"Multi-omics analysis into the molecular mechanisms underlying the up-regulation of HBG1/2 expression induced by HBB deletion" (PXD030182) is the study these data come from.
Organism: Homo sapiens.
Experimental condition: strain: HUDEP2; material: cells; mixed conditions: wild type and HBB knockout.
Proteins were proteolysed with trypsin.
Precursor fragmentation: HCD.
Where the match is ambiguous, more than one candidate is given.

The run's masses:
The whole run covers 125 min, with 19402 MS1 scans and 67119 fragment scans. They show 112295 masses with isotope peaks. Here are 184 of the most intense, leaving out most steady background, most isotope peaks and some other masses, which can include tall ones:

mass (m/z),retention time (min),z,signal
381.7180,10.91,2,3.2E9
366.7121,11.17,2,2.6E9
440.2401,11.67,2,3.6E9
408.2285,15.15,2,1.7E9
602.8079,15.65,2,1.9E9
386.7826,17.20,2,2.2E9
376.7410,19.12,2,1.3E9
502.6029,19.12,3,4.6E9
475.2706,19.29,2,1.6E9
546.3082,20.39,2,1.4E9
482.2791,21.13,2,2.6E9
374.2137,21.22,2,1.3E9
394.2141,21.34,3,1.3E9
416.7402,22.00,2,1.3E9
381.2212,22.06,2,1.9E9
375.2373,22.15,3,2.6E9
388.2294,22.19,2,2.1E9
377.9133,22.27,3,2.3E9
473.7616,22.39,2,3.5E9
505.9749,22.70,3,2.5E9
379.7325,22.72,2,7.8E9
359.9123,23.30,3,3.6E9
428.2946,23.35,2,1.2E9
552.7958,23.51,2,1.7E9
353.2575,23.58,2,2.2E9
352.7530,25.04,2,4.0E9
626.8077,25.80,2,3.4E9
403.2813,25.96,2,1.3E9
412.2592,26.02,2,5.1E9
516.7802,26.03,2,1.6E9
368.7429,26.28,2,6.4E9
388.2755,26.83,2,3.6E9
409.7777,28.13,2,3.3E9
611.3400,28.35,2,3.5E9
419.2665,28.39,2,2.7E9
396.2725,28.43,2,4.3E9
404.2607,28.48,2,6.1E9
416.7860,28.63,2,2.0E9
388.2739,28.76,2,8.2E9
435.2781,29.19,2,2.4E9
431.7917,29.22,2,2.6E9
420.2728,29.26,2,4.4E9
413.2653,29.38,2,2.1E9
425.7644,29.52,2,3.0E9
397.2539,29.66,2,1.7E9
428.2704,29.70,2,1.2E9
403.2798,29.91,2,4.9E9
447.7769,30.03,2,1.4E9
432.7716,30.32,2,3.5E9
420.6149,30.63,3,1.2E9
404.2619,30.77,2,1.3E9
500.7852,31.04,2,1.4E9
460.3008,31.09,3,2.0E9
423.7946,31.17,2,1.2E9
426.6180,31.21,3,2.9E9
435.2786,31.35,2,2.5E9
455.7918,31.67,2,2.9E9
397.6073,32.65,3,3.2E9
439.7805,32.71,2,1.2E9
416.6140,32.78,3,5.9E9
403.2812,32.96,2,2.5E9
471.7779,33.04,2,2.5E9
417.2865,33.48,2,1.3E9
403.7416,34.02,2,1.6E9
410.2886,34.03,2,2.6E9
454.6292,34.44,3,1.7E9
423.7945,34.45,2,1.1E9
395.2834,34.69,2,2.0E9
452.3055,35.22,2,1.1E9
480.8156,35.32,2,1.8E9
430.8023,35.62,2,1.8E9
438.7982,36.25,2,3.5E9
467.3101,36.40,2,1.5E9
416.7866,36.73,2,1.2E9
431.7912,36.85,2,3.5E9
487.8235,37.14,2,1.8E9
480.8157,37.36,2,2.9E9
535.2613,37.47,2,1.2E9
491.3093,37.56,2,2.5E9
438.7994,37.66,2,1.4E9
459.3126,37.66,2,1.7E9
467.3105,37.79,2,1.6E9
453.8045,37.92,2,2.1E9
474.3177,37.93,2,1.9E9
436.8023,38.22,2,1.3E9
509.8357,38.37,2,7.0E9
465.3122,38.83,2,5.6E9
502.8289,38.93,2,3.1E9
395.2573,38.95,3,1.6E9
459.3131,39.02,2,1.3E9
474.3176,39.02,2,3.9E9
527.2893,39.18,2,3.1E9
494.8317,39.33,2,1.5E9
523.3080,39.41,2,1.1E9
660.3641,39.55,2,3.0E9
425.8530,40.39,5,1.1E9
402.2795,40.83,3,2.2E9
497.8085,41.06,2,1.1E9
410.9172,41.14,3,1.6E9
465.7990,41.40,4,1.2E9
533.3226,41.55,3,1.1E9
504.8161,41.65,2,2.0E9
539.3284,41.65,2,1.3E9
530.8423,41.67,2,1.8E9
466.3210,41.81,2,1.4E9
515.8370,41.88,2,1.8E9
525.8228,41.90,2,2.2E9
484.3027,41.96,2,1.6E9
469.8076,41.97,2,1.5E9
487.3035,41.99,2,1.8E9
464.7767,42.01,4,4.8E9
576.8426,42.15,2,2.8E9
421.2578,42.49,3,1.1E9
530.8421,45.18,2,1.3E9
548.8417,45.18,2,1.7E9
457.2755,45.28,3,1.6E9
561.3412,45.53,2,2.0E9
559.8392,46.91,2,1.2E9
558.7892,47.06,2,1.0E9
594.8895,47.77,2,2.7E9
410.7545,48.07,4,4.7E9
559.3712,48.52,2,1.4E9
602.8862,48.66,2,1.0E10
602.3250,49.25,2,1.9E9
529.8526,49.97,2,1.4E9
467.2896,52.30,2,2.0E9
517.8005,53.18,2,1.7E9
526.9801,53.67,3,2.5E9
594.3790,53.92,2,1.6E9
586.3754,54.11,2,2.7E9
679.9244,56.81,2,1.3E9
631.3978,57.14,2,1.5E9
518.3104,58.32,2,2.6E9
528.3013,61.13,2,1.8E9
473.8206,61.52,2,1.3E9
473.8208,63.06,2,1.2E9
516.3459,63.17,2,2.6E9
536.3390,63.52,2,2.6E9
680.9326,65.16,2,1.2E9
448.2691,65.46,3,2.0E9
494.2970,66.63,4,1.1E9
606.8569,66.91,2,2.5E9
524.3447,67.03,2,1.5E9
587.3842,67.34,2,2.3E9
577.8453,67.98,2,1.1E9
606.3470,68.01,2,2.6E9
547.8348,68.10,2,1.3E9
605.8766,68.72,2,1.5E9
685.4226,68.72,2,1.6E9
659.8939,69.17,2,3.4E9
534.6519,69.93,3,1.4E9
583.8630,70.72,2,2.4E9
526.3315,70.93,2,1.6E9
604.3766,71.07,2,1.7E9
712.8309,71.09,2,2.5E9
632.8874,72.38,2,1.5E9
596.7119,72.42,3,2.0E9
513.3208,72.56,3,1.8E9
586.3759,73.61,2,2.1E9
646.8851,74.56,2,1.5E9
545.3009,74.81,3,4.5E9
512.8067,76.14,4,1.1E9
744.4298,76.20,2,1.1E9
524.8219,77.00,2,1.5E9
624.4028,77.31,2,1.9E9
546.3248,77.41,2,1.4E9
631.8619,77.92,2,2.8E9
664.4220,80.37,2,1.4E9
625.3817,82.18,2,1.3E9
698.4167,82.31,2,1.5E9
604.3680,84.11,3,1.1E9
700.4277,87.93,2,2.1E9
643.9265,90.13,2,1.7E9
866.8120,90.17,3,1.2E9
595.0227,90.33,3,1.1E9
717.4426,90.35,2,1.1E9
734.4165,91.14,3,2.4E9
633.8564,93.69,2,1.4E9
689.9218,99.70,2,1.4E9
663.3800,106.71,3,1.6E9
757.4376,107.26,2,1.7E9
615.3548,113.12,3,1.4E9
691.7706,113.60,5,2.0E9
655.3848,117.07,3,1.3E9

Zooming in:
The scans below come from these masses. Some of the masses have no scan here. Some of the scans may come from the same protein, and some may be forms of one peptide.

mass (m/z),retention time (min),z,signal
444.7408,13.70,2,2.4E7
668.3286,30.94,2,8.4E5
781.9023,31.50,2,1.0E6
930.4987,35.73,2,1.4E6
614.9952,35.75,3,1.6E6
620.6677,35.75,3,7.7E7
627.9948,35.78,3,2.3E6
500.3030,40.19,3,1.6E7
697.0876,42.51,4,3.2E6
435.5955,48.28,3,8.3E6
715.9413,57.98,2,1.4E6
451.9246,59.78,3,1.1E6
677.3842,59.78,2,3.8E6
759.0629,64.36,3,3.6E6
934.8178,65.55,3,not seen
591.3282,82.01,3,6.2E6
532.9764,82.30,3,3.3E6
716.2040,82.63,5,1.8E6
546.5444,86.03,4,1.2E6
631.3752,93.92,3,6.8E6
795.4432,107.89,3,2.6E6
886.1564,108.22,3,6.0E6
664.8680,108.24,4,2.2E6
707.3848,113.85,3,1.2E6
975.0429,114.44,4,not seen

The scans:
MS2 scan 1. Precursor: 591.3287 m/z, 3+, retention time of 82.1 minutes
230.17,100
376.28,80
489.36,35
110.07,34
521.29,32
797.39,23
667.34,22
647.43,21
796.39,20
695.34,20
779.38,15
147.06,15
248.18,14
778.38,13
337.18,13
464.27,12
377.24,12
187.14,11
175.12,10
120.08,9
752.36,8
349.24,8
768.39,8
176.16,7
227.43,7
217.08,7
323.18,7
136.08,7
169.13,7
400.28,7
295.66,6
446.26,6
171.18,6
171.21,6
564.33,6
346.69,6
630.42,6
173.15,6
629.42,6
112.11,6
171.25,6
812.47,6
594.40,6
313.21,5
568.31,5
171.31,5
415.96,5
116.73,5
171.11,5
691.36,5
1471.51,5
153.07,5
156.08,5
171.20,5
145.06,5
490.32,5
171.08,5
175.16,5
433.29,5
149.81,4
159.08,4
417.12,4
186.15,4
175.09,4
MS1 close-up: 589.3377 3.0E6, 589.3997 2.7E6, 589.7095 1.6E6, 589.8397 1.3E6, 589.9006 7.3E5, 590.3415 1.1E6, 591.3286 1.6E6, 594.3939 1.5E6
Annotated peaks:
376.28,y1+
489.36,y2+
647.43,y4+
377.24,b1+
464.27,b2+
521.29,b3+
695.34,b4+
796.39,b5+
629.42,y4-H2O+
446.26,b2-H2O+
778.38,b5-H2O+
349.24,a1+
667.34,a4+
768.39,a5+
120.08,F immonium
230.17,tag ion
Putative peptide: [+229.1629]-FSGC[+71.0371]TLTDGTLK[+229.1629] [0.90]
From: Vacuolar protein sorting-associated protein 53 homolog (VPS53, Q5VIR6)

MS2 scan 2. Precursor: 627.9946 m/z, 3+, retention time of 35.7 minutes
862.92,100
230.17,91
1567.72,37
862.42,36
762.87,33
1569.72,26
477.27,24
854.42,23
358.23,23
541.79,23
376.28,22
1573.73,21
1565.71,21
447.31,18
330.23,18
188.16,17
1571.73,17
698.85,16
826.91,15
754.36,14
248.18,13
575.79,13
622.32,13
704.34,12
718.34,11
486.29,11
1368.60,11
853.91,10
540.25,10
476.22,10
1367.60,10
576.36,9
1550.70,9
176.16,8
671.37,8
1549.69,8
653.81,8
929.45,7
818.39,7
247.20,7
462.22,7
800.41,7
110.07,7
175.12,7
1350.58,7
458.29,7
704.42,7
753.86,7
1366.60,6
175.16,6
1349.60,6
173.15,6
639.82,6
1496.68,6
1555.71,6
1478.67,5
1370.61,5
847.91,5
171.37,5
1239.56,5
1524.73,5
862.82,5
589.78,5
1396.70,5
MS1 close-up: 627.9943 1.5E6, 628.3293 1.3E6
Annotated peaks: none
Putative peptide: no reliable match

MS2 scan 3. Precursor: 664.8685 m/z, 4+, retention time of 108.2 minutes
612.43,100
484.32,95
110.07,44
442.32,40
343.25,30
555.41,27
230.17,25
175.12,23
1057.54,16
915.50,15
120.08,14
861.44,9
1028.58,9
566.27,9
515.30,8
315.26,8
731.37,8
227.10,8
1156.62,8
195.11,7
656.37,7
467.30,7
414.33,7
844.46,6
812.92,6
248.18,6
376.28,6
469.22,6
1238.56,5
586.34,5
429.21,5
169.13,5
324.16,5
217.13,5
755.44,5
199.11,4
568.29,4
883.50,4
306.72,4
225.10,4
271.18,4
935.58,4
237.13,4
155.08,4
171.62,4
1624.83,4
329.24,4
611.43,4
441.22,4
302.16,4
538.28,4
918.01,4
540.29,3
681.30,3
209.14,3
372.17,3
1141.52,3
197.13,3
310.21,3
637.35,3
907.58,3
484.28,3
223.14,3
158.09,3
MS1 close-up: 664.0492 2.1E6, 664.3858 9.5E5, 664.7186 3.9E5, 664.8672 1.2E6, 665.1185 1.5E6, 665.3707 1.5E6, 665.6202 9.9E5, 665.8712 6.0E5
Annotated peaks:
175.12,y1+
484.32,y4+
656.37,y6+
755.44,y7+
883.50,y8+
1057.54,y9+
1156.62,y10+
1624.83,y14+
812.92,y14++
861.44,y15++
343.25,b1+
442.32,b2+
555.41,b3+
612.43,b4+
935.58,b7+
158.09,y1-NH3+
271.18,y2-NH3+
467.30,y4-NH3+
315.26,a1+
414.33,a2+
907.58,a7+
155.08,int. GP
169.13,int. PV-CO
195.11,int. PP
197.13,int. PV
199.11,int. PE-CO
209.14,int. HV-CO
225.10,int. SH
227.10,int. PE
237.13,int. HV
310.21,int. PVL
324.16,int. PPE
372.17,int. FSH
429.21,int. PPFS
469.22,int. PFSH
566.27,int. PPFSH
568.29,int. PFSHV
110.07,H immonium
120.08,F immonium
230.17,tag ion
Putative peptide: [+229.1629]-LVLGPPEPPFSHVC[+71.0371]QVGDPVLR [0.90]
From: Peptide deformylase, mitochondrial (PDF, Q9HBH1)

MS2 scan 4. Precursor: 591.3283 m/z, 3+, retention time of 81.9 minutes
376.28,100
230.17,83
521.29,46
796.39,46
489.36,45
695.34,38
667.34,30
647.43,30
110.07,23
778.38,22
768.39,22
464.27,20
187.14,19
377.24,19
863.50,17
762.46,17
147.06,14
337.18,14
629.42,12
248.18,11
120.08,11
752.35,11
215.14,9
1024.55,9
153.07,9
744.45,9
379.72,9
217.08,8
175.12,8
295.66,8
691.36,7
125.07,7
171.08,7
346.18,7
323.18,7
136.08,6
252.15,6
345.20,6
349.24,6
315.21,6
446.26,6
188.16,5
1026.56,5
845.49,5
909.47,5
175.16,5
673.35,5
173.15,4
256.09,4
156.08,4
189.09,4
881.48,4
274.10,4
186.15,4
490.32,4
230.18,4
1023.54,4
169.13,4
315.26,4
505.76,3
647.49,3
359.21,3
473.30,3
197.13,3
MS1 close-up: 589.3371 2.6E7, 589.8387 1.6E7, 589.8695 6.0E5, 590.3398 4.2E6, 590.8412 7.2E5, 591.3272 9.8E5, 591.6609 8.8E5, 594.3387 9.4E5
The same precursor as scan 1 and at about the same time. Shared peaks include scan 1's b1+, b2+, b3+, b4+, b5+, y1+, y2+ and y4+.
Annotated peaks:
376.28,y1+
489.36,y2+
647.43,y4+
762.46,y5+
863.50,y6+
377.24,b1+
464.27,b2+
521.29,b3+
695.34,b4+
796.39,b5+
909.47,b6+
629.42,y4-H2O+
315.21,y4-H2O++
744.45,y5-H2O+
845.49,y6-H2O+
446.26,b2-H2O+
778.38,b5-H2O+
349.24,a1+
667.34,a4+
768.39,a5+
881.48,a6+
187.14,int. TL-CO
189.09,int. TD-CO
197.13,int. TL-H2O
215.14,int. TL
217.08,int. TD
256.09,int. TDG-H2O
274.10,int. TDG
120.08,F immonium
230.17,tag ion
Putative peptide: [+229.1629]-FSGC[+71.0371]TLTDGTLK[+229.1629] [0.90]
From: Vacuolar protein sorting-associated protein 53 homolog (VPS53, Q5VIR6)

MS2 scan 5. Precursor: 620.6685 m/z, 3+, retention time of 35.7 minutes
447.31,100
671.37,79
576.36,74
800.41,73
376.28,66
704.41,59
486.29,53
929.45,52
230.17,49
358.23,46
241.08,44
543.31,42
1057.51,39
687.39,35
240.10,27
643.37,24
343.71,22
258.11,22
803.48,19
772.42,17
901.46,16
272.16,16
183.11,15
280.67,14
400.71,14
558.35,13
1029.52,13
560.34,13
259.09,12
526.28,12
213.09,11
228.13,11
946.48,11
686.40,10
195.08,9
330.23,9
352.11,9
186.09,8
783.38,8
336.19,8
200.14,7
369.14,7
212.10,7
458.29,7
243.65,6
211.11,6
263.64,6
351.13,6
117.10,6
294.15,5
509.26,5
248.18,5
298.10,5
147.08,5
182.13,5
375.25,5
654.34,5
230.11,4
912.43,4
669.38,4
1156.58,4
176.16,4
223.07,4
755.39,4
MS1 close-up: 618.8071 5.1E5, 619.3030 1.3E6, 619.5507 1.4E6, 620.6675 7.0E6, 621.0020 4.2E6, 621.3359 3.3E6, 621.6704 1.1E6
Annotated peaks:
376.28,y1+
447.31,y2+
576.36,y3+
704.41,y4+
803.48,y5+
358.23,b1+
486.29,b2+
543.31,b3+
671.37,b4+
800.41,b5+
929.45,b6+
1057.51,b7+
1156.58,b8+
558.35,y3-H2O+
686.40,y4-H2O+
687.39,y4-NH3+
343.71,y4-H2O++
526.28,b3-NH3+
654.34,b4-NH3+
783.38,b5-NH3+
912.43,b6-NH3+
330.23,a1+
458.29,a2+
643.37,a4+
772.42,a5+
901.46,a6+
1029.52,a7+
186.09,int. QG
200.14,int. QV-CO
228.13,int. QV
230.11,int. QE-CO
240.10,int. QE-H2O
241.08,int. EE-H2O
258.11,int. QE
259.09,int. EE
230.17,tag ion
Putative peptide: [TMT6plex]-QQGQEEQVQEAK[TMT6plex] [0.99]
From: Ankyrin-1 (ANK1, P16157)

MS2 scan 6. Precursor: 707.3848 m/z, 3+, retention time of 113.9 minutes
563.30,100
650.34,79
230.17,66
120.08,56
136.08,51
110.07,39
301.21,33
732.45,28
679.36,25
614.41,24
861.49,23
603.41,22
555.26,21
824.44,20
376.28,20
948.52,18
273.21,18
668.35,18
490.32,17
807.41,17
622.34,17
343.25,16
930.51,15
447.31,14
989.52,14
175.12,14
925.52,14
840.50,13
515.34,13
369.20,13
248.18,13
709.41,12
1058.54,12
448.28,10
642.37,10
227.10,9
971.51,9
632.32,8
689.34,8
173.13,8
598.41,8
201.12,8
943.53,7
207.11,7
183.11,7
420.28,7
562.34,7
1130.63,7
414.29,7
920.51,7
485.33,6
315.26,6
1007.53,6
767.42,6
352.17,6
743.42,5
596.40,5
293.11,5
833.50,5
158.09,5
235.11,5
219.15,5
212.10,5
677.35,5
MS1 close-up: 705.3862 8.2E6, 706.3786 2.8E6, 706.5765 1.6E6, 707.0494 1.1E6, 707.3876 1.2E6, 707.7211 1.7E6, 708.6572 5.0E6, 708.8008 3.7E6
Annotated peaks:
175.12,y1+
369.20,y3+
555.26,y5+
668.35,y6+
767.42,y7+
824.44,y8+
971.51,y9+
1058.54,y10+
343.25,b1+
490.32,b2+
603.41,b3+
732.45,b4+
861.49,b5+
948.52,b6+
158.09,y1-NH3+
352.17,y3-NH3+
650.34,y6-H2O+
807.41,y8-NH3+
930.51,b6-H2O+
1130.63,b8-H2O+
315.26,a1+
833.50,a5+
173.13,int. SL-CO
183.11,int. SL-H2O
201.12,int. SL
207.11,int. SF-CO
235.11,int. SF
110.07,H immonium
120.08,F immonium
230.17,tag ion
Putative peptide: [TMT6plex]-IFLEESLSFGVLGEHGR isolated at M+1 [0.99]
From: Serine palmitoyltransferase 1 (SPTLC1, O15269)

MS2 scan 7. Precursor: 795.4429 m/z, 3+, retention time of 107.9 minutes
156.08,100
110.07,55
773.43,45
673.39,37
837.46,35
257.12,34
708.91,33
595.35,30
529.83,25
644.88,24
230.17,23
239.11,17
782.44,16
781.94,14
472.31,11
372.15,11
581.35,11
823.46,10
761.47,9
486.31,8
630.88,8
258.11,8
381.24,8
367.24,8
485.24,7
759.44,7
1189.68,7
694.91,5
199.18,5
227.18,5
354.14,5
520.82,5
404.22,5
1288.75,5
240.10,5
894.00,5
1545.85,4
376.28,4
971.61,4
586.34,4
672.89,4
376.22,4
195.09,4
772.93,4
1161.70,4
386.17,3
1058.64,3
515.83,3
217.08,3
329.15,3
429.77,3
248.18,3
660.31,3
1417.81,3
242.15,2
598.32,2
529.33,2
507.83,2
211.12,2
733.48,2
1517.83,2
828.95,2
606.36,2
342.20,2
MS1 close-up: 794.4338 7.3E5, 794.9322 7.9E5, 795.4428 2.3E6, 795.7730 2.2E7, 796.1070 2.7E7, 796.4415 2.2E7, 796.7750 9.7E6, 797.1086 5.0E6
Annotated peaks:
156.08,y1+
257.12,y2+
372.15,y3+
485.24,y4+
598.32,y5+
404.22,b1+
761.47,b2+
381.24,b2++
429.77,b3++
971.61,b4+
486.31,b4++
1058.64,b5+
529.83,b5++
1189.68,b6+
595.35,b6++
1288.75,b7+
644.88,b7++
673.39,b8++
708.91,b9++
1545.85,b10+
773.43,b10++
837.46,b11++
894.00,b12++
239.11,y2-H2O+
354.14,y3-H2O+
520.82,b5-H2O++
586.34,b6-H2O++
828.95,b11-NH3++
376.22,a1+
733.48,a2+
1161.70,a6+
199.18,int. LL-CO
217.08,int. DT
227.18,int. LL
240.10,int. EQ-H2O
242.15,int. QL
258.11,int. EQ
329.15,int. AEQ
342.20,int. LLD
386.17,int. GAEQ
110.07,H immonium
230.17,tag ion
Putative peptide: [+229.1629]-C[+71.0371]K[+229.1629]PISMVGAEQLLLDTH [0.90]
From: Vacuolar protein sorting-associated protein 53 homolog (VPS53, Q5VIR6)

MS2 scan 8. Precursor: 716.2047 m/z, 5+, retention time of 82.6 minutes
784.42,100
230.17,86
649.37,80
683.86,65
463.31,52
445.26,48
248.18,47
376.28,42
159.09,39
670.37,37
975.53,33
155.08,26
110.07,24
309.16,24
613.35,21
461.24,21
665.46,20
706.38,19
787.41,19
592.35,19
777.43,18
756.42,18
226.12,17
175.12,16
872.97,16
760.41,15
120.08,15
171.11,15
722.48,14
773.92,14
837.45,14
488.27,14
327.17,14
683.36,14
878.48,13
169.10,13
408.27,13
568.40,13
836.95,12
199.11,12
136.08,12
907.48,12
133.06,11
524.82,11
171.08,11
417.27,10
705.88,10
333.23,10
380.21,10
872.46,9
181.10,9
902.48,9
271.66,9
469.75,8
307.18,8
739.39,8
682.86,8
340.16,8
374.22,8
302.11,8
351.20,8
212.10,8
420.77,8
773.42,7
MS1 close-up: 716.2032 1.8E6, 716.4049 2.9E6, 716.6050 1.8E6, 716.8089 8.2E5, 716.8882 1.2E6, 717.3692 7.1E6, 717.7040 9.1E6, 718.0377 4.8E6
Annotated peaks:
376.28,y1+
463.31,y2+
592.35,y3+
649.37,y4+
777.43,y5+
878.48,y6+
975.53,y7+
488.27,y7++
374.22,b2+
445.26,b3+
613.35,b5+
670.37,b6+
784.42,b7+
760.41,y5-NH3+
380.21,y5-H2O++
417.27,a3+
756.42,a7+
226.12,int. PAG
309.16,int. PTQ-H2O
327.17,int. PTQ
340.16,int. PAGN
568.40,int. PLK[TMT6plex]
665.46,int. PPLK[TMT6plex]
230.17,tag ion
Putative peptide: [TMT6plex]-GSAPAGNPGATGPPLK[TMT6plex]PAVTLTSTPTQGESK[TMT6plex] [0.90]
From: Chromodomain-helicase-DNA-binding protein 8 (CHD8, Q9HCK8)

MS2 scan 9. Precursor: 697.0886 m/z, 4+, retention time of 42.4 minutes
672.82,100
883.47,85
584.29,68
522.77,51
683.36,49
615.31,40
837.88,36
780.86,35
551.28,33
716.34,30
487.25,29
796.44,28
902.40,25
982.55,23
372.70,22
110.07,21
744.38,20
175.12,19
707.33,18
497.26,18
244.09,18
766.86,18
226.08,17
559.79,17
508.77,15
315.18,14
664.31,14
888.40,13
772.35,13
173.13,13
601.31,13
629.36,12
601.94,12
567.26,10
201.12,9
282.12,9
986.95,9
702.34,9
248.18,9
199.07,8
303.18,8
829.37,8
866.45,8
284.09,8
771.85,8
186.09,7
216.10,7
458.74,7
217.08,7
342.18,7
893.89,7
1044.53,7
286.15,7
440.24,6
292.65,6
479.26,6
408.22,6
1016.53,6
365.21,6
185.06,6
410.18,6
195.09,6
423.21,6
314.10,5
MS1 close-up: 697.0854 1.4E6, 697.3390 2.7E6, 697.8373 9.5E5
Annotated peaks:
175.12,y1+
303.18,y2+
440.24,y3+
497.26,y4+
584.29,y5+
292.65,y5++
683.36,y6+
342.18,y6++
796.44,y7+
883.47,y8+
982.55,y9+
629.36,b3+
315.18,b3++
744.38,b4+
372.70,b4++
408.22,b5++
458.74,b6++
487.25,b7++
1044.53,b8+
522.77,b8++
551.28,b9++
615.31,b10++
672.82,b11++
716.34,b12++
780.86,b13++
837.88,b14++
902.40,b15++
286.15,y2-NH3+
423.21,y3-NH3+
567.26,y5-NH3+
866.45,y8-NH3+
664.31,b11-NH3++
707.33,b12-H2O++
771.85,b13-H2O++
829.37,b14-NH3++
893.89,b15-NH3++
1016.53,a8+
173.13,int. SL-CO
186.09,int. GQ
195.09,int. GH
199.07,int. SE-H2O
201.12,int. SL
216.10,int. QD-CO
217.08,int. SE
244.09,int. QD
282.12,int. SGH
410.18,int. SGHQ
110.07,H immonium
772.35,b13-H2O++ 13C
Putative peptide: [TMT6plex]-RQDDATGAGQDSENEVSLVSGHQR [0.99]
From: Ankyrin-1 (ANK1, P16157)

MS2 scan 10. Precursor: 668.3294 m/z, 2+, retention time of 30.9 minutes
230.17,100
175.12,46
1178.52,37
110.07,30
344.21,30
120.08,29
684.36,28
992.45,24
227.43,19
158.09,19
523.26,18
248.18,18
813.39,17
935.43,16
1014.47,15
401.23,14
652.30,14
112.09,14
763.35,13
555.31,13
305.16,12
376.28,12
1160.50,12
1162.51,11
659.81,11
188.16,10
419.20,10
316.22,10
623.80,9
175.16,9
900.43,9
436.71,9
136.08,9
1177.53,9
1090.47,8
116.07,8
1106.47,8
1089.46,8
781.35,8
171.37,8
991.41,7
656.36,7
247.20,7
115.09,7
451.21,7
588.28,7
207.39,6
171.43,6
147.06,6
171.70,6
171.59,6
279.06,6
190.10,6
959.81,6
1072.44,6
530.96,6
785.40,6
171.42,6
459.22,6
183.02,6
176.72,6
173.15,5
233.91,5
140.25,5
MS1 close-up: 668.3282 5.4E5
Annotated peaks:
175.12,y1+
523.26,y4+
652.30,y5+
781.35,y6+
935.43,y8+
992.45,y9+
344.21,b1+
401.23,b2+
555.31,b4+
684.36,b5+
813.39,b6+
900.43,b7+
1014.47,b8+
158.09,y1-NH3+
305.16,y2-NH3+
419.20,y3-NH3+
316.22,a1+
656.36,a5+
785.40,a6+
659.81,prec-NH3++
112.09,R-NH3 immonium
120.08,F immonium
230.17,tag ion
Putative peptide: [TMT6plex]-NGPGEESNFR [0.99]
From: DNA helicase MCM9 (MCM9, Q9NXL9)

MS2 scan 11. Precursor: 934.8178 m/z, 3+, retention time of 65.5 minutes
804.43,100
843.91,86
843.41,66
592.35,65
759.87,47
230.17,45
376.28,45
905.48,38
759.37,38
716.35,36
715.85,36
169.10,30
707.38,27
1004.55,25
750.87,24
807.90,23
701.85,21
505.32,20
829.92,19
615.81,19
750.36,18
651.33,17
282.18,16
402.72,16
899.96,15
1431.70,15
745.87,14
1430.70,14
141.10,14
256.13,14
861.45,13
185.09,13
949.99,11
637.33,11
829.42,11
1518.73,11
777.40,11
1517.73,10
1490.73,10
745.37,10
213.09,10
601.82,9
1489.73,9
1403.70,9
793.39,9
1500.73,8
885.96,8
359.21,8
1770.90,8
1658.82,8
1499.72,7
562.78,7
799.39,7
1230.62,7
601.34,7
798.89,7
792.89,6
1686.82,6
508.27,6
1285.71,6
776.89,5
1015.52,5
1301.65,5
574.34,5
Annotated peaks:
376.28,y1+
505.32,y2+
592.35,y3+
707.38,y4+
804.43,y5+
402.72,y5++
905.48,y6+
1004.55,y7+
1285.71,y10+
359.21,b1+
601.34,b3+
1015.52,b6+
508.27,b6++
1230.62,b9+
615.81,b9++
1301.65,b10+
651.33,b10++
1430.70,b11+
715.85,b11++
1517.73,b12+
759.37,b12++
807.90,b13++
843.41,b14++
899.96,b15++
574.34,y3-H2O+
1770.90,y16-NH3+
885.96,y16-NH3++
949.99,y17-H2O++
1499.72,b12-H2O+
750.36,b12-H2O++
798.89,b13-H2O++
1489.73,a12+
141.10,int. PA-CO
169.10,int. PA
185.09,int. SP
213.09,int. PD
256.13,int. SPA
282.18,int. PAL
230.17,tag ion
716.35,b11++ 13C
750.87,b12-H2O++ 13C
759.87,b12++ 13C
799.39,b13-H2O++ 13C
843.91,b14++ 13C
1431.70,b11+ 13C
1490.73,a12+ 13C
1500.73,b12-H2O+ 13C
1518.73,b12+ 13C
Putative peptide: [TMT6plex]-ELEREESGAAESPALVTPDSEK[TMT6plex] [0.99]
From: Protein KTI12 homolog (KTI12, Q96EK9)

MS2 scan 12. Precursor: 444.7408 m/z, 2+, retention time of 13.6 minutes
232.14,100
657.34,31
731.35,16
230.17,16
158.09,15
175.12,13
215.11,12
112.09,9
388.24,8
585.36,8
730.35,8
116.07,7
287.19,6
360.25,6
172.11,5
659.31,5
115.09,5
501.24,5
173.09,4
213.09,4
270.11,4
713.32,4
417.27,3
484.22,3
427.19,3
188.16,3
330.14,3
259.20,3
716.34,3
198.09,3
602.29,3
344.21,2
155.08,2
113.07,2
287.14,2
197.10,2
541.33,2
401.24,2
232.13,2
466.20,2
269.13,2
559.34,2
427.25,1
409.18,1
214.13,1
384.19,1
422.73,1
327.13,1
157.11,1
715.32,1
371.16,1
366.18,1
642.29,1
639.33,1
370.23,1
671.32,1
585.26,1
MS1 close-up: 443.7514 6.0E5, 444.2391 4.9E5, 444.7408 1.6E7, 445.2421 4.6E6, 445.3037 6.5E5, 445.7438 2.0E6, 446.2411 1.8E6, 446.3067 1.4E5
Annotated peaks:
175.12,y1+
232.14,y2+
501.24,y5+
602.29,y6+
287.19,b1+
388.24,b2+
657.34,b5+
157.11,y1-H2O+
158.09,y1-NH3+
214.13,y2-H2O+
215.11,y2-NH3+
330.14,y3-NH3+
427.19,y4-NH3+
484.22,y5-NH3+
585.26,y6-NH3+
370.23,b2-H2O+
427.25,b3-H2O+
639.33,b5-H2O+
259.20,a1+
360.25,a2+
417.27,a3+
155.08,int. GP
213.09,int. PD
270.11,int. GPD
327.13,int. GPDG
371.16,int. TGPD
112.09,R-NH3 immonium
230.17,tag ion
Putative peptide: [TMT6plex]-GTGPDGR [0.80]
From: Dihydrolipoyllysine-residue acetyltransferase component of pyruvate dehydrogenase complex, mitochondrial (DLAT, P10515), if the peptide is right

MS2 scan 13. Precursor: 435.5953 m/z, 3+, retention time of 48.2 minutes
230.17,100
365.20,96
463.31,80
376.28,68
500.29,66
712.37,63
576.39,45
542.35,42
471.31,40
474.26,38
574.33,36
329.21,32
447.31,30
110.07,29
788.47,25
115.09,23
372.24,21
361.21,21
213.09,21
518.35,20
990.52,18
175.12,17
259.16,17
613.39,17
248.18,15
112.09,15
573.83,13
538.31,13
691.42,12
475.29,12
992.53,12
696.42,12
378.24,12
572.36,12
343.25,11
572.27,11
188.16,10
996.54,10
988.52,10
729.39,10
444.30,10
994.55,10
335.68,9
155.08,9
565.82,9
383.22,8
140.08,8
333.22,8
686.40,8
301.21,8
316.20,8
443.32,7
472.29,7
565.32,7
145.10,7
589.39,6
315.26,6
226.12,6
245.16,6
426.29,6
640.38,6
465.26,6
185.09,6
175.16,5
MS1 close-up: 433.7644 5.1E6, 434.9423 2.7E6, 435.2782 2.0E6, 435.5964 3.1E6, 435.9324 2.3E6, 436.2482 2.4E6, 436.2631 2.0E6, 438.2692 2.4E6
Annotated peaks:
376.28,y1+
463.31,y2+
576.39,y3+
691.42,y4+
788.47,y5+
361.21,b1+
259.16,b2++
729.39,b4+
365.20,b4++
465.26,b6++
500.29,b2-NH3+
712.37,b4-NH3+
333.22,a1+
112.09,R-NH3 immonium
230.17,tag ion
Putative peptide: [TMT6plex]-MRPDLSK[TMT6plex] [0.90]
From: Chromodomain-helicase-DNA-binding protein 8 (CHD8, Q9HCK8)

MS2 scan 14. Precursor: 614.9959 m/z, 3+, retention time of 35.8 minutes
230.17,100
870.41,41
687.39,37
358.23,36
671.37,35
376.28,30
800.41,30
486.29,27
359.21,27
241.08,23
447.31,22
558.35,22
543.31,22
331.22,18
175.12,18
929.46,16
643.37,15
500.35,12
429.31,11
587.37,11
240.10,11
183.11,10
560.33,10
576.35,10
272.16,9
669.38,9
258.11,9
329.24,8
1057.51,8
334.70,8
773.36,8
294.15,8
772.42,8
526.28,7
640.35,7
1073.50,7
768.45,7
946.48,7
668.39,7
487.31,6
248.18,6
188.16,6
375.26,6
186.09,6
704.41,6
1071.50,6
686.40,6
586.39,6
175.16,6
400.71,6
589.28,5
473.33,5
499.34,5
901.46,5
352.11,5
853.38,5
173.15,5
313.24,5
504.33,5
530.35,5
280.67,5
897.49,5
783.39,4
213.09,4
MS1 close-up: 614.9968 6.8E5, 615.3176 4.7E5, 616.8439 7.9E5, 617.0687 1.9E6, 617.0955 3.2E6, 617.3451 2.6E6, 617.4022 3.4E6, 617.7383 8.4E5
Annotated peaks:
376.28,y1+
447.31,y2+
576.35,y3+
687.39,y4+
358.23,b1+
486.29,b2+
543.31,b3+
671.37,b4+
800.41,b5+
929.46,b6+
1057.51,b7+
558.35,y3-H2O+
669.38,y4-H2O+
768.45,y5-H2O+
897.49,y6-NH3+
526.28,b3-NH3+
783.39,b5-NH3+
643.37,a4+
772.42,a5+
901.46,a6+
230.17,tag ion
Putative peptide: [TMT6plex]-QQGQEEQVQ[Ammonia-loss]EAK[TMT6plex] [0.30] or [TMT6plex]-QQGQEEQ[Ammonia-loss]VQEAK[TMT6plex] [0.05]
Too few site-determining ions to place the modification firmly.
From: Ankyrin-1 (ANK1, P16157), if the peptide is right

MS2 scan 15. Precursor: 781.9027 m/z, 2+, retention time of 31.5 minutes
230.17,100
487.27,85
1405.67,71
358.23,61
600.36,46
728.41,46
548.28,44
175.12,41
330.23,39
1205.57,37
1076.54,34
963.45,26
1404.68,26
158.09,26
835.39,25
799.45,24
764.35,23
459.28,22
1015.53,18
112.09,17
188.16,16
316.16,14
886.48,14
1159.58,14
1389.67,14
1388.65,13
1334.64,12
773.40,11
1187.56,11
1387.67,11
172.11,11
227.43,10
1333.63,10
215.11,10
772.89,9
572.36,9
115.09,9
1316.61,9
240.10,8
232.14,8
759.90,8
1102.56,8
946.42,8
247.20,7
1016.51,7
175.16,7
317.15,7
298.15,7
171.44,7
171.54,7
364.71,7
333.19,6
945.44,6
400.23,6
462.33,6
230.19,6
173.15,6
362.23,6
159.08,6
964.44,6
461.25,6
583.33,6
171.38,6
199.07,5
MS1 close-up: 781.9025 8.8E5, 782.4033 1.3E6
Annotated peaks:
175.12,y1+
232.14,y2+
333.19,y3+
461.25,y5+
548.28,y6+
764.35,y8+
835.39,y9+
963.45,y10+
1076.54,y11+
1205.57,y12+
358.23,b1+
487.27,b2+
600.36,b3+
728.41,b4+
799.45,b5+
886.48,b6+
1015.53,b7+
1102.56,b8+
1159.58,b9+
158.09,y1-NH3+
215.11,y2-NH3+
316.16,y3-NH3+
945.44,y10-H2O+
946.42,y10-NH3+
1187.56,y12-H2O+
583.33,b3-NH3+
330.23,a1+
459.28,a2+
572.36,a3+
772.89,prec-H2O++
773.40,prec-NH3++
159.08,int. AS
317.15,int. SGAT
112.09,R-NH3 immonium
230.17,tag ion
Putative peptide: [TMT6plex]-QEIQASESGATGR [0.99]
From: Spindle and centriole-associated protein 1 (SPICE1, Q8N0Z3)

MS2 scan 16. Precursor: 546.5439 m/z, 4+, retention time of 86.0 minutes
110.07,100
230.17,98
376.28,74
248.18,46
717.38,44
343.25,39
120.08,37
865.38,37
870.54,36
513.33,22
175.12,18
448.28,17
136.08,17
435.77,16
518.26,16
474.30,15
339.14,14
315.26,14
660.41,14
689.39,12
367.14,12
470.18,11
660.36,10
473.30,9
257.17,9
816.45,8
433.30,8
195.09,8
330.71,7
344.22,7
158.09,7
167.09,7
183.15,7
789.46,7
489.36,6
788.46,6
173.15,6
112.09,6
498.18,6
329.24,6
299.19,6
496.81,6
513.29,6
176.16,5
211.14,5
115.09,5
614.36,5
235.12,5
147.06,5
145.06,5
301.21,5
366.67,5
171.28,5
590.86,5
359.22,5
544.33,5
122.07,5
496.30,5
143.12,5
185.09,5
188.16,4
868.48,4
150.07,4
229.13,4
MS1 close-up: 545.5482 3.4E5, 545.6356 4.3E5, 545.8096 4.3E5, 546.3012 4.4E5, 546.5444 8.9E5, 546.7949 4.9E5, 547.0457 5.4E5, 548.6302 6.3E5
Annotated peaks:
376.28,y1+
513.33,y2+
257.17,y2++
660.41,y3+
330.71,y3++
870.54,y5+
435.77,y5++
343.25,b1+
474.30,b2+
660.36,b4+
717.38,b5+
816.45,b6+
496.30,y2-NH3+
315.26,a1+
689.39,a5+
167.09,int. GH-CO
183.15,int. PL-CO
195.09,int. GH
211.14,int. PL
235.12,int. HP
367.14,int. GDGH
110.07,H immonium
120.08,F immonium
230.17,tag ion
Putative peptide: [TMT6plex]-LMAN[Deamidated]GVMGDGHPLFHK[TMT6plex] [0.98]
From: Chromodomain-helicase-DNA-binding protein 8 (CHD8, Q9HCK8)

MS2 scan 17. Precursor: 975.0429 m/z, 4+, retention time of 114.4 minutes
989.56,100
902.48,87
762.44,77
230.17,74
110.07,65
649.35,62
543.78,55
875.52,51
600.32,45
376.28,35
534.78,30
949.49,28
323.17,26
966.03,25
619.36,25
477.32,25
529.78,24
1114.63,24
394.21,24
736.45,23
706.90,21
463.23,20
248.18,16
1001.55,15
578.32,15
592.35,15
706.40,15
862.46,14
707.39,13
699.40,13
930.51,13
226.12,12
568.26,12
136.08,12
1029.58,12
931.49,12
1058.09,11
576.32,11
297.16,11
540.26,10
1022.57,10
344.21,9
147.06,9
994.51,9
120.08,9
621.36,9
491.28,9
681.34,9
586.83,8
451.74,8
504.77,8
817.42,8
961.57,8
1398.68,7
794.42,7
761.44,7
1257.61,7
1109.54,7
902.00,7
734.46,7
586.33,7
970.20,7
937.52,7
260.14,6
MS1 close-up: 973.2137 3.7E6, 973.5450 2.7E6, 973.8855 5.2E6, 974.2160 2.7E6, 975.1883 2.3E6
Annotated peaks:
376.28,y1+
619.36,y3+
902.48,y6+
451.74,y6++
1001.55,y7+
1114.63,y8+
736.45,y9++
902.00,y12++
937.52,y13++
966.03,y14++
1022.57,y15++
1058.09,y16++
970.20,y23+++
344.21,b1+
491.28,b2+
578.32,b3+
649.35,b4+
762.44,b5+
875.52,b6+
989.56,b7+
394.21,y5-H2O++
621.36,a4+
961.57,a7+
226.12,int. PQ
297.16,int. PQA
323.17,int. PPQ
568.26,int. PPQAC[+71.0371]
681.34,int. PPQAC[+71.0371]I
120.08,F immonium
230.17,tag ion
Putative peptide: [+229.1629]-NFSAIINPPQAC[+71.0371]ILAIGASEDK[+229.1629]LVPADNEK[+229.1629] [0.90]
From: Dihydrolipoyllysine-residue acetyltransferase component of pyruvate dehydrogenase complex, mitochondrial (DLAT, P10515)

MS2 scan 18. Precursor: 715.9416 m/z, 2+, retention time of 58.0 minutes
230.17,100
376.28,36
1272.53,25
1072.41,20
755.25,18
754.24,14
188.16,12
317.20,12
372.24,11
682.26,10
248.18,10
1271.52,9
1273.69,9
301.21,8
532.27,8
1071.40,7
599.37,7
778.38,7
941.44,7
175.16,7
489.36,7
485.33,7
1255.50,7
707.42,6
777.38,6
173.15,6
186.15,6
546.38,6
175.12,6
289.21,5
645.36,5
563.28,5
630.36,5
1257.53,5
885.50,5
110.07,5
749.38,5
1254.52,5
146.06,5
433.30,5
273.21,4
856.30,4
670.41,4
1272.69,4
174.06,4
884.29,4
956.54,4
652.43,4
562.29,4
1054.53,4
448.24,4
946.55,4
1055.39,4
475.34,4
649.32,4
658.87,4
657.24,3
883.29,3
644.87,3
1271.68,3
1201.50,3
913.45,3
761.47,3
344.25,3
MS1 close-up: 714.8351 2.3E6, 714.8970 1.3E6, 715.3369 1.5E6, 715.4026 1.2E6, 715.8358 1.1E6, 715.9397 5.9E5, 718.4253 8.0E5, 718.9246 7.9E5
Annotated peaks:
376.28,y1+
475.34,y2+
546.38,y3+
761.47,y5+
946.55,y7+
301.21,b1+
372.24,b2+
485.33,b3+
599.37,b4+
670.41,b5+
885.50,b7+
956.54,b8+
273.21,a1+
344.25,a2+
707.42,prec-NH3++
230.17,tag ion
Putative peptide: [TMT6plex]-AALNATNAVK[TMT6plex] [0.99]
From: Spindle and centriole-associated protein 1 (SPICE1, Q8N0Z3)
Likely interfering peptide: [TMT6plex]-SMNSQYLK[TMT6plex], charge 2, m/z 714.90; its peaks: b2+ 448.24, y2+ 489.36, b3+ 562.29, b4+ 649.32, y3+ 652.43, b5+ 777.38

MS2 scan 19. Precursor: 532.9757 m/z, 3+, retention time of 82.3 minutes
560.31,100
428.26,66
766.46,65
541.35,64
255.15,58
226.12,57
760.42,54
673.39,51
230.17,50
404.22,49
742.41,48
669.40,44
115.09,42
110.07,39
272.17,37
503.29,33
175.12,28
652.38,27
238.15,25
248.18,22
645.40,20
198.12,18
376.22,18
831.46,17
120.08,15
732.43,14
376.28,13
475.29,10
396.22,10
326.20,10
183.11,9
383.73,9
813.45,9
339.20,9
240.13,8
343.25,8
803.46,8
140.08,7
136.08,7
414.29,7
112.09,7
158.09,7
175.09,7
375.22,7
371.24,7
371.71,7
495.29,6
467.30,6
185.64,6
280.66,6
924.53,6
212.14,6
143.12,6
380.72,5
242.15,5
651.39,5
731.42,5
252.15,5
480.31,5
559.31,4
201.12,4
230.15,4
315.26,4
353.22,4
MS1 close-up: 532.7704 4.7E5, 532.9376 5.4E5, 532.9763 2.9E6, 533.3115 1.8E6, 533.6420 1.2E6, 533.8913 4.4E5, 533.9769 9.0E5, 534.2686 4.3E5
Annotated peaks:
175.12,y1+
272.17,y2+
371.24,y3+
428.26,y4+
541.35,y5+
669.40,y6+
766.46,y7+
383.73,y7++
924.53,y9+
404.22,b1+
503.29,b2+
560.31,b3+
673.39,b4+
760.42,b5+
831.46,b6+
158.09,y1-NH3+
255.15,y2-NH3+
652.38,y6-NH3+
375.22,y7-NH3++
742.41,b5-H2O+
813.45,b6-H2O+
376.22,a1+
475.29,a2+
645.40,a4+
732.43,a5+
803.46,a6+
183.11,int. LS-H2O
198.12,int. PQ-CO
201.12,int. LS
226.12,int. PQ
242.15,int. QL
339.20,int. PQL
396.22,int. PQLG
495.29,int. PQLGV
112.09,R-NH3 immonium
230.17,tag ion
Putative peptide: [+229.1629]-C[+71.0371]VGLSAPQLGVPR [0.90]
From: Peptide deformylase, mitochondrial (PDF, Q9HBH1)

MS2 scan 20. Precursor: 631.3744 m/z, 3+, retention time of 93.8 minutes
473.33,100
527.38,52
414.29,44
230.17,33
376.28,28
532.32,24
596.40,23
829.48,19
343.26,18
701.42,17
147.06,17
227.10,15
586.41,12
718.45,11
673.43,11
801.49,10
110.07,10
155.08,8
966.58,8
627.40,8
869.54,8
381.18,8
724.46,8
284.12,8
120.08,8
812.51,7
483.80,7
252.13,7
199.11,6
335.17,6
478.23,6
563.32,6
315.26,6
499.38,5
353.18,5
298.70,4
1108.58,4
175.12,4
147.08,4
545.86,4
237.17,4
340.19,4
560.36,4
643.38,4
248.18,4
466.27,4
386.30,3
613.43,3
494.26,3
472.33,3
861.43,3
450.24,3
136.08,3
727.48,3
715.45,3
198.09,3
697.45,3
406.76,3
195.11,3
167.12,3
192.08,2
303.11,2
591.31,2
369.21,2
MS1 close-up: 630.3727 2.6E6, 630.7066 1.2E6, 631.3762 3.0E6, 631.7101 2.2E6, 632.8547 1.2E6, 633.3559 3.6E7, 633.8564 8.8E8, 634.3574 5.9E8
Annotated peaks:
376.28,y1+
473.33,y2+
237.17,y2++
586.41,y3+
715.45,y4+
812.51,y5+
406.76,y5++
869.54,y6+
966.58,y7+
483.80,y7++
532.32,y8++
343.26,b1+
414.29,b2+
527.38,b3+
701.42,b4+
829.48,b5+
697.45,y4-H2O+
315.26,a1+
386.30,a2+
499.38,a3+
673.43,a4+
801.49,a5+
155.08,int. PG
167.12,int. PP-CO
195.11,int. PP
199.11,int. PE-CO
227.10,int. PE
252.13,int. PPG
284.12,int. GPE
303.11,int. C[+71.0371]Q
340.19,int. PEL
381.18,int. PGPE
478.23,int. PPGPE
494.26,int. PGPEL
591.31,int. PPGPEL
230.17,tag ion
Putative peptide: [+229.1629]-LALC[+71.0371]QPPGPELPK[+229.1629] [0.90]
From: Chromodomain-helicase-DNA-binding protein 8 (CHD8, Q9HCK8)

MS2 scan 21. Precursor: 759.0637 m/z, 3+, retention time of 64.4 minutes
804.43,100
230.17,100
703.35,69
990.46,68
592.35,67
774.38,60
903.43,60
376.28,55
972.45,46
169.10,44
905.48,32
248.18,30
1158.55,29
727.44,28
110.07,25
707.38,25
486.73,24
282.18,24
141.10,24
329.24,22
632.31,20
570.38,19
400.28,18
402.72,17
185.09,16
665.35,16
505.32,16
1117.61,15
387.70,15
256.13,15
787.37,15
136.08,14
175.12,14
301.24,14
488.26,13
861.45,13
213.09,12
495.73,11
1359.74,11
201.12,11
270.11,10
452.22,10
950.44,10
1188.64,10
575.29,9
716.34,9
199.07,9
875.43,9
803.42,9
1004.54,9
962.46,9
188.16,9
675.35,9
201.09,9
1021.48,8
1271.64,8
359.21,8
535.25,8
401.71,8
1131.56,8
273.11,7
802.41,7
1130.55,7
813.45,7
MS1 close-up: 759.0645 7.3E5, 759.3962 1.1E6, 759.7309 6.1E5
Relative to scan 11, this peptide measures about 527.26 Da lighter. The peaks in common include scan 11's y1+, y2+, y3+, y4+, y5+, y5++, y6+ and y7+. Moved by the same mass: scan 11's b6+ to 488.26 (b2+ here), b9+ to 703.35 (b5+ here), b10+ to 774.38 (b6+ here), b11+ to 903.43 (b7+ here), b12+ to 990.46 (b8+ here).
Annotated peaks:
376.28,y1+
505.32,y2+
592.35,y3+
707.38,y4+
804.43,y5+
402.72,y5++
905.48,y6+
1004.54,y7+
359.21,b1+
488.26,b2+
575.29,b3+
632.31,b4+
703.35,b5+
774.38,b6+
903.43,b7+
990.46,b8+
1158.55,b10+
1271.64,b11+
972.45,b8-H2O+
675.35,a5+
875.43,a7+
962.46,a8+
1130.55,a10+
141.10,int. PA-CO
169.10,int. PA
185.09,int. SP
201.09,int. AE
201.12,int. VT
213.09,int. PD
256.13,int. SPA
282.18,int. PAL
230.17,tag ion
1131.56,a10+ 13C
Putative peptide: [TMT6plex]-EESGAAESPALVTPDSEK[TMT6plex] [0.99]
From: Protein KTI12 homolog (KTI12, Q96EK9)

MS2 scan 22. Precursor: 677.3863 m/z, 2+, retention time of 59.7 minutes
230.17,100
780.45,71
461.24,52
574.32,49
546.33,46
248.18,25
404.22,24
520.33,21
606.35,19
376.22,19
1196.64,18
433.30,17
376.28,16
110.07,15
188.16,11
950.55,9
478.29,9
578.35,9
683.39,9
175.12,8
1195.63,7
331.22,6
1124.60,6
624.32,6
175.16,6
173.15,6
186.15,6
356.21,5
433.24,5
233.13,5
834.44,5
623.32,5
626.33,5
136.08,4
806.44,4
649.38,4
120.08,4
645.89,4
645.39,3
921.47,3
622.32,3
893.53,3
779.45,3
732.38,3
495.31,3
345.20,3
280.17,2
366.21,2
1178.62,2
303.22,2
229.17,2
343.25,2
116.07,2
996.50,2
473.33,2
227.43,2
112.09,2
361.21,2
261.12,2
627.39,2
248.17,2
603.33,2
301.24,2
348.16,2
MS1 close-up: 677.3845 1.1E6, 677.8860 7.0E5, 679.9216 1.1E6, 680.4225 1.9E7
Annotated peaks:
376.28,y1+
433.30,y2+
520.33,y3+
683.39,y4+
780.45,y5+
893.53,y6+
950.55,y7+
404.22,b1+
461.24,b2+
574.32,b3+
834.44,b5+
921.47,b6+
376.22,a1+
433.24,a2+
546.33,a3+
806.44,a5+
233.13,int. PY-CO
261.12,int. PY
348.16,int. PYS
136.08,Y immonium
230.17,tag ion
Putative peptide: [+229.1629]-C[+71.0371]GLPYSGK[+229.1629] [0.90]
From: Protein KTI12 homolog (KTI12, Q96EK9)

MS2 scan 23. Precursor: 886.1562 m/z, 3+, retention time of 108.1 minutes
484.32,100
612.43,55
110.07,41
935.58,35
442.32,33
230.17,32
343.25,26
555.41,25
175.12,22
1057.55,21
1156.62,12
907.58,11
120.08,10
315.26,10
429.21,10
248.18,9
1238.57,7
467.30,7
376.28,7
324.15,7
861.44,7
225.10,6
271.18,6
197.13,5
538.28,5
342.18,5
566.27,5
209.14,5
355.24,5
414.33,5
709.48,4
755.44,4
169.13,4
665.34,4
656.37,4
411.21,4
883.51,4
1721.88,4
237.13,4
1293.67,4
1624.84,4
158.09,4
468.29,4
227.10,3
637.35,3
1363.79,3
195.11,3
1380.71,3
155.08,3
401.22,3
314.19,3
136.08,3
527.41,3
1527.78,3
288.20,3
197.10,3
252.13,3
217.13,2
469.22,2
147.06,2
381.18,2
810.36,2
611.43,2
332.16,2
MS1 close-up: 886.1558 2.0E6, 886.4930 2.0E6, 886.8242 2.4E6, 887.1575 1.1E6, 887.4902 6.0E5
Same neutral mass as scan 3, in a different charge state and at about the same time. Shared peaks include scan 3's y4+, y6+, y7+, y8+, y9+, y10+, y14+ and y15++.
Annotated peaks:
175.12,y1+
288.20,y2+
484.32,y4+
656.37,y6+
755.44,y7+
883.51,y8+
1057.55,y9+
1156.62,y10+
1293.67,y11+
1380.71,y12+
1527.78,y13+
1624.84,y14+
1721.88,y15+
861.44,y15++
343.25,b1+
442.32,b2+
555.41,b3+
612.43,b4+
709.48,b5+
935.58,b7+
1363.79,b11+
158.09,y1-NH3+
271.18,y2-NH3+
467.30,y4-NH3+
315.26,a1+
414.33,a2+
527.41,a3+
907.58,a7+
155.08,int. GP
169.13,int. PV-CO
195.11,int. PP
197.10,int. SH-CO
197.13,int. PV
209.14,int. HV-CO
225.10,int. SH
227.10,int. PE
237.13,int. HV
252.13,int. GPP
324.15,int. PPE
332.16,int. PFS
342.18,int. PPF
381.18,int. GPPE
429.21,int. PPFS
469.22,int. PFSH
566.27,int. PPFSH
665.34,int. PPFSHV
110.07,H immonium
120.08,F immonium
230.17,tag ion
Putative peptide: [+229.1629]-LVLGPPEPPFSHVC[+71.0371]QVGDPVLR [0.90]
From: Peptide deformylase, mitochondrial (PDF, Q9HBH1)

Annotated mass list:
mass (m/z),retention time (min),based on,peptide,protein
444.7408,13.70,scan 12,[TMT6plex]-GTGPDGR (uncertain),"DLAT, if the peptide is right"
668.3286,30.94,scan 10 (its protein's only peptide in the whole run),[TMT6plex]-NGPGEESNFR,MCM9 (rests on one peptide)
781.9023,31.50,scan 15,[TMT6plex]-QEIQASESGATGR,SPICE1
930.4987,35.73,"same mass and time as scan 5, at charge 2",[TMT6plex]-QQGQEEQVQEAK[TMT6plex],ANK1
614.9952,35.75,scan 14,[TMT6plex]-QQGQEEQVQ[Ammonia-loss]EAK[TMT6plex] (only a guess),"ANK1, if the peptide is right"
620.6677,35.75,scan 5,[TMT6plex]-QQGQEEQVQEAK[TMT6plex],ANK1
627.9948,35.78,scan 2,unassigned,-
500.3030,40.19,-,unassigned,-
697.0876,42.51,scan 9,[TMT6plex]-RQDDATGAGQDSENEVSLVSGHQR,ANK1
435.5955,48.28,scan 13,[TMT6plex]-MRPDLSK[TMT6plex],CHD8
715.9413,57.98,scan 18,[TMT6plex]-AALNATNAVK[TMT6plex],SPICE1
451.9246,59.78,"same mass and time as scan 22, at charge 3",[+229.1629]-C[+71.0371]GLPYSGK[+229.1629],KTI12
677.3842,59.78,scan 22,[+229.1629]-C[+71.0371]GLPYSGK[+229.1629],KTI12
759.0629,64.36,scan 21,[TMT6plex]-EESGAAESPALVTPDSEK[TMT6plex],KTI12
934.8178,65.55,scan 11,[TMT6plex]-ELEREESGAAESPALVTPDSEK[TMT6plex],KTI12
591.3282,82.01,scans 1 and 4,[+229.1629]-FSGC[+71.0371]TLTDGTLK[+229.1629],VPS53
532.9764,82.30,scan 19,[+229.1629]-C[+71.0371]VGLSAPQLGVPR,PDF
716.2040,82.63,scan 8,[TMT6plex]-GSAPAGNPGATGPPLK[TMT6plex]PAVTLTSTPTQGESK[TMT6plex],CHD8
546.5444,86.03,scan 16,[TMT6plex]-LMAN[Deamidated]GVMGDGHPLFHK[TMT6plex],CHD8
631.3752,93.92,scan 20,[+229.1629]-LALC[+71.0371]QPPGPELPK[+229.1629],CHD8
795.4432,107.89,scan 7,[+229.1629]-C[+71.0371]K[+229.1629]PISMVGAEQLLLDTH,VPS53
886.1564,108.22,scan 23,[+229.1629]-LVLGPPEPPFSHVC[+71.0371]QVGDPVLR,PDF
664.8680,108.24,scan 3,[+229.1629]-LVLGPPEPPFSHVC[+71.0371]QVGDPVLR,PDF
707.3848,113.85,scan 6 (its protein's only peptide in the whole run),[TMT6plex]-IFLEESLSFGVLGEHGR isolated at M+1,SPTLC1 (rests on one peptide)
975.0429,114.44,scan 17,[+229.1629]-NFSAIINPPQAC[+71.0371]ILAIGASEDK[+229.1629]LVPADNEK[+229.1629],DLAT

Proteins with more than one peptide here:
- Scans 1, 4 and 7: 2 peptides of Vacuolar protein sorting-associated protein 53 homolog (VPS53, Q5VIR6). These scans cover residues 362-373 and 685-701 of its 832 residues.
- Scans 3, 19 and 23: 2 peptides of Peptide deformylase, mitochondrial (PDF, Q9HBH1). These scans cover residues 55-76 and 108-120 of its 243 residues.
- Scans 5 and 9: 2 peptides of Ankyrin-1 (ANK1, P16157). These scans cover residues 1655-1678 and 1779-1790 of its 1881 residues. Scan 14 may belong here too.
- Scans 8, 13, 16 and 20: 4 peptides of Chromodomain-helicase-DNA-binding protein 8 (CHD8, Q9HCK8). These scans cover residues 255-285, 1910-1922, 2270-2285 and 2422-2428 of its 2581 residues.
- Scans 11, 21 and 22: 3 peptides of Protein KTI12 homolog (KTI12, Q96EK9). These scans cover residues 7-14 and 173-194 of its 354 residues.
- Scans 15 and 18: 2 peptides of Spindle and centriole-associated protein 1 (SPICE1, Q8N0Z3). These scans cover residues 251-260 and 460-472 of its 855 residues.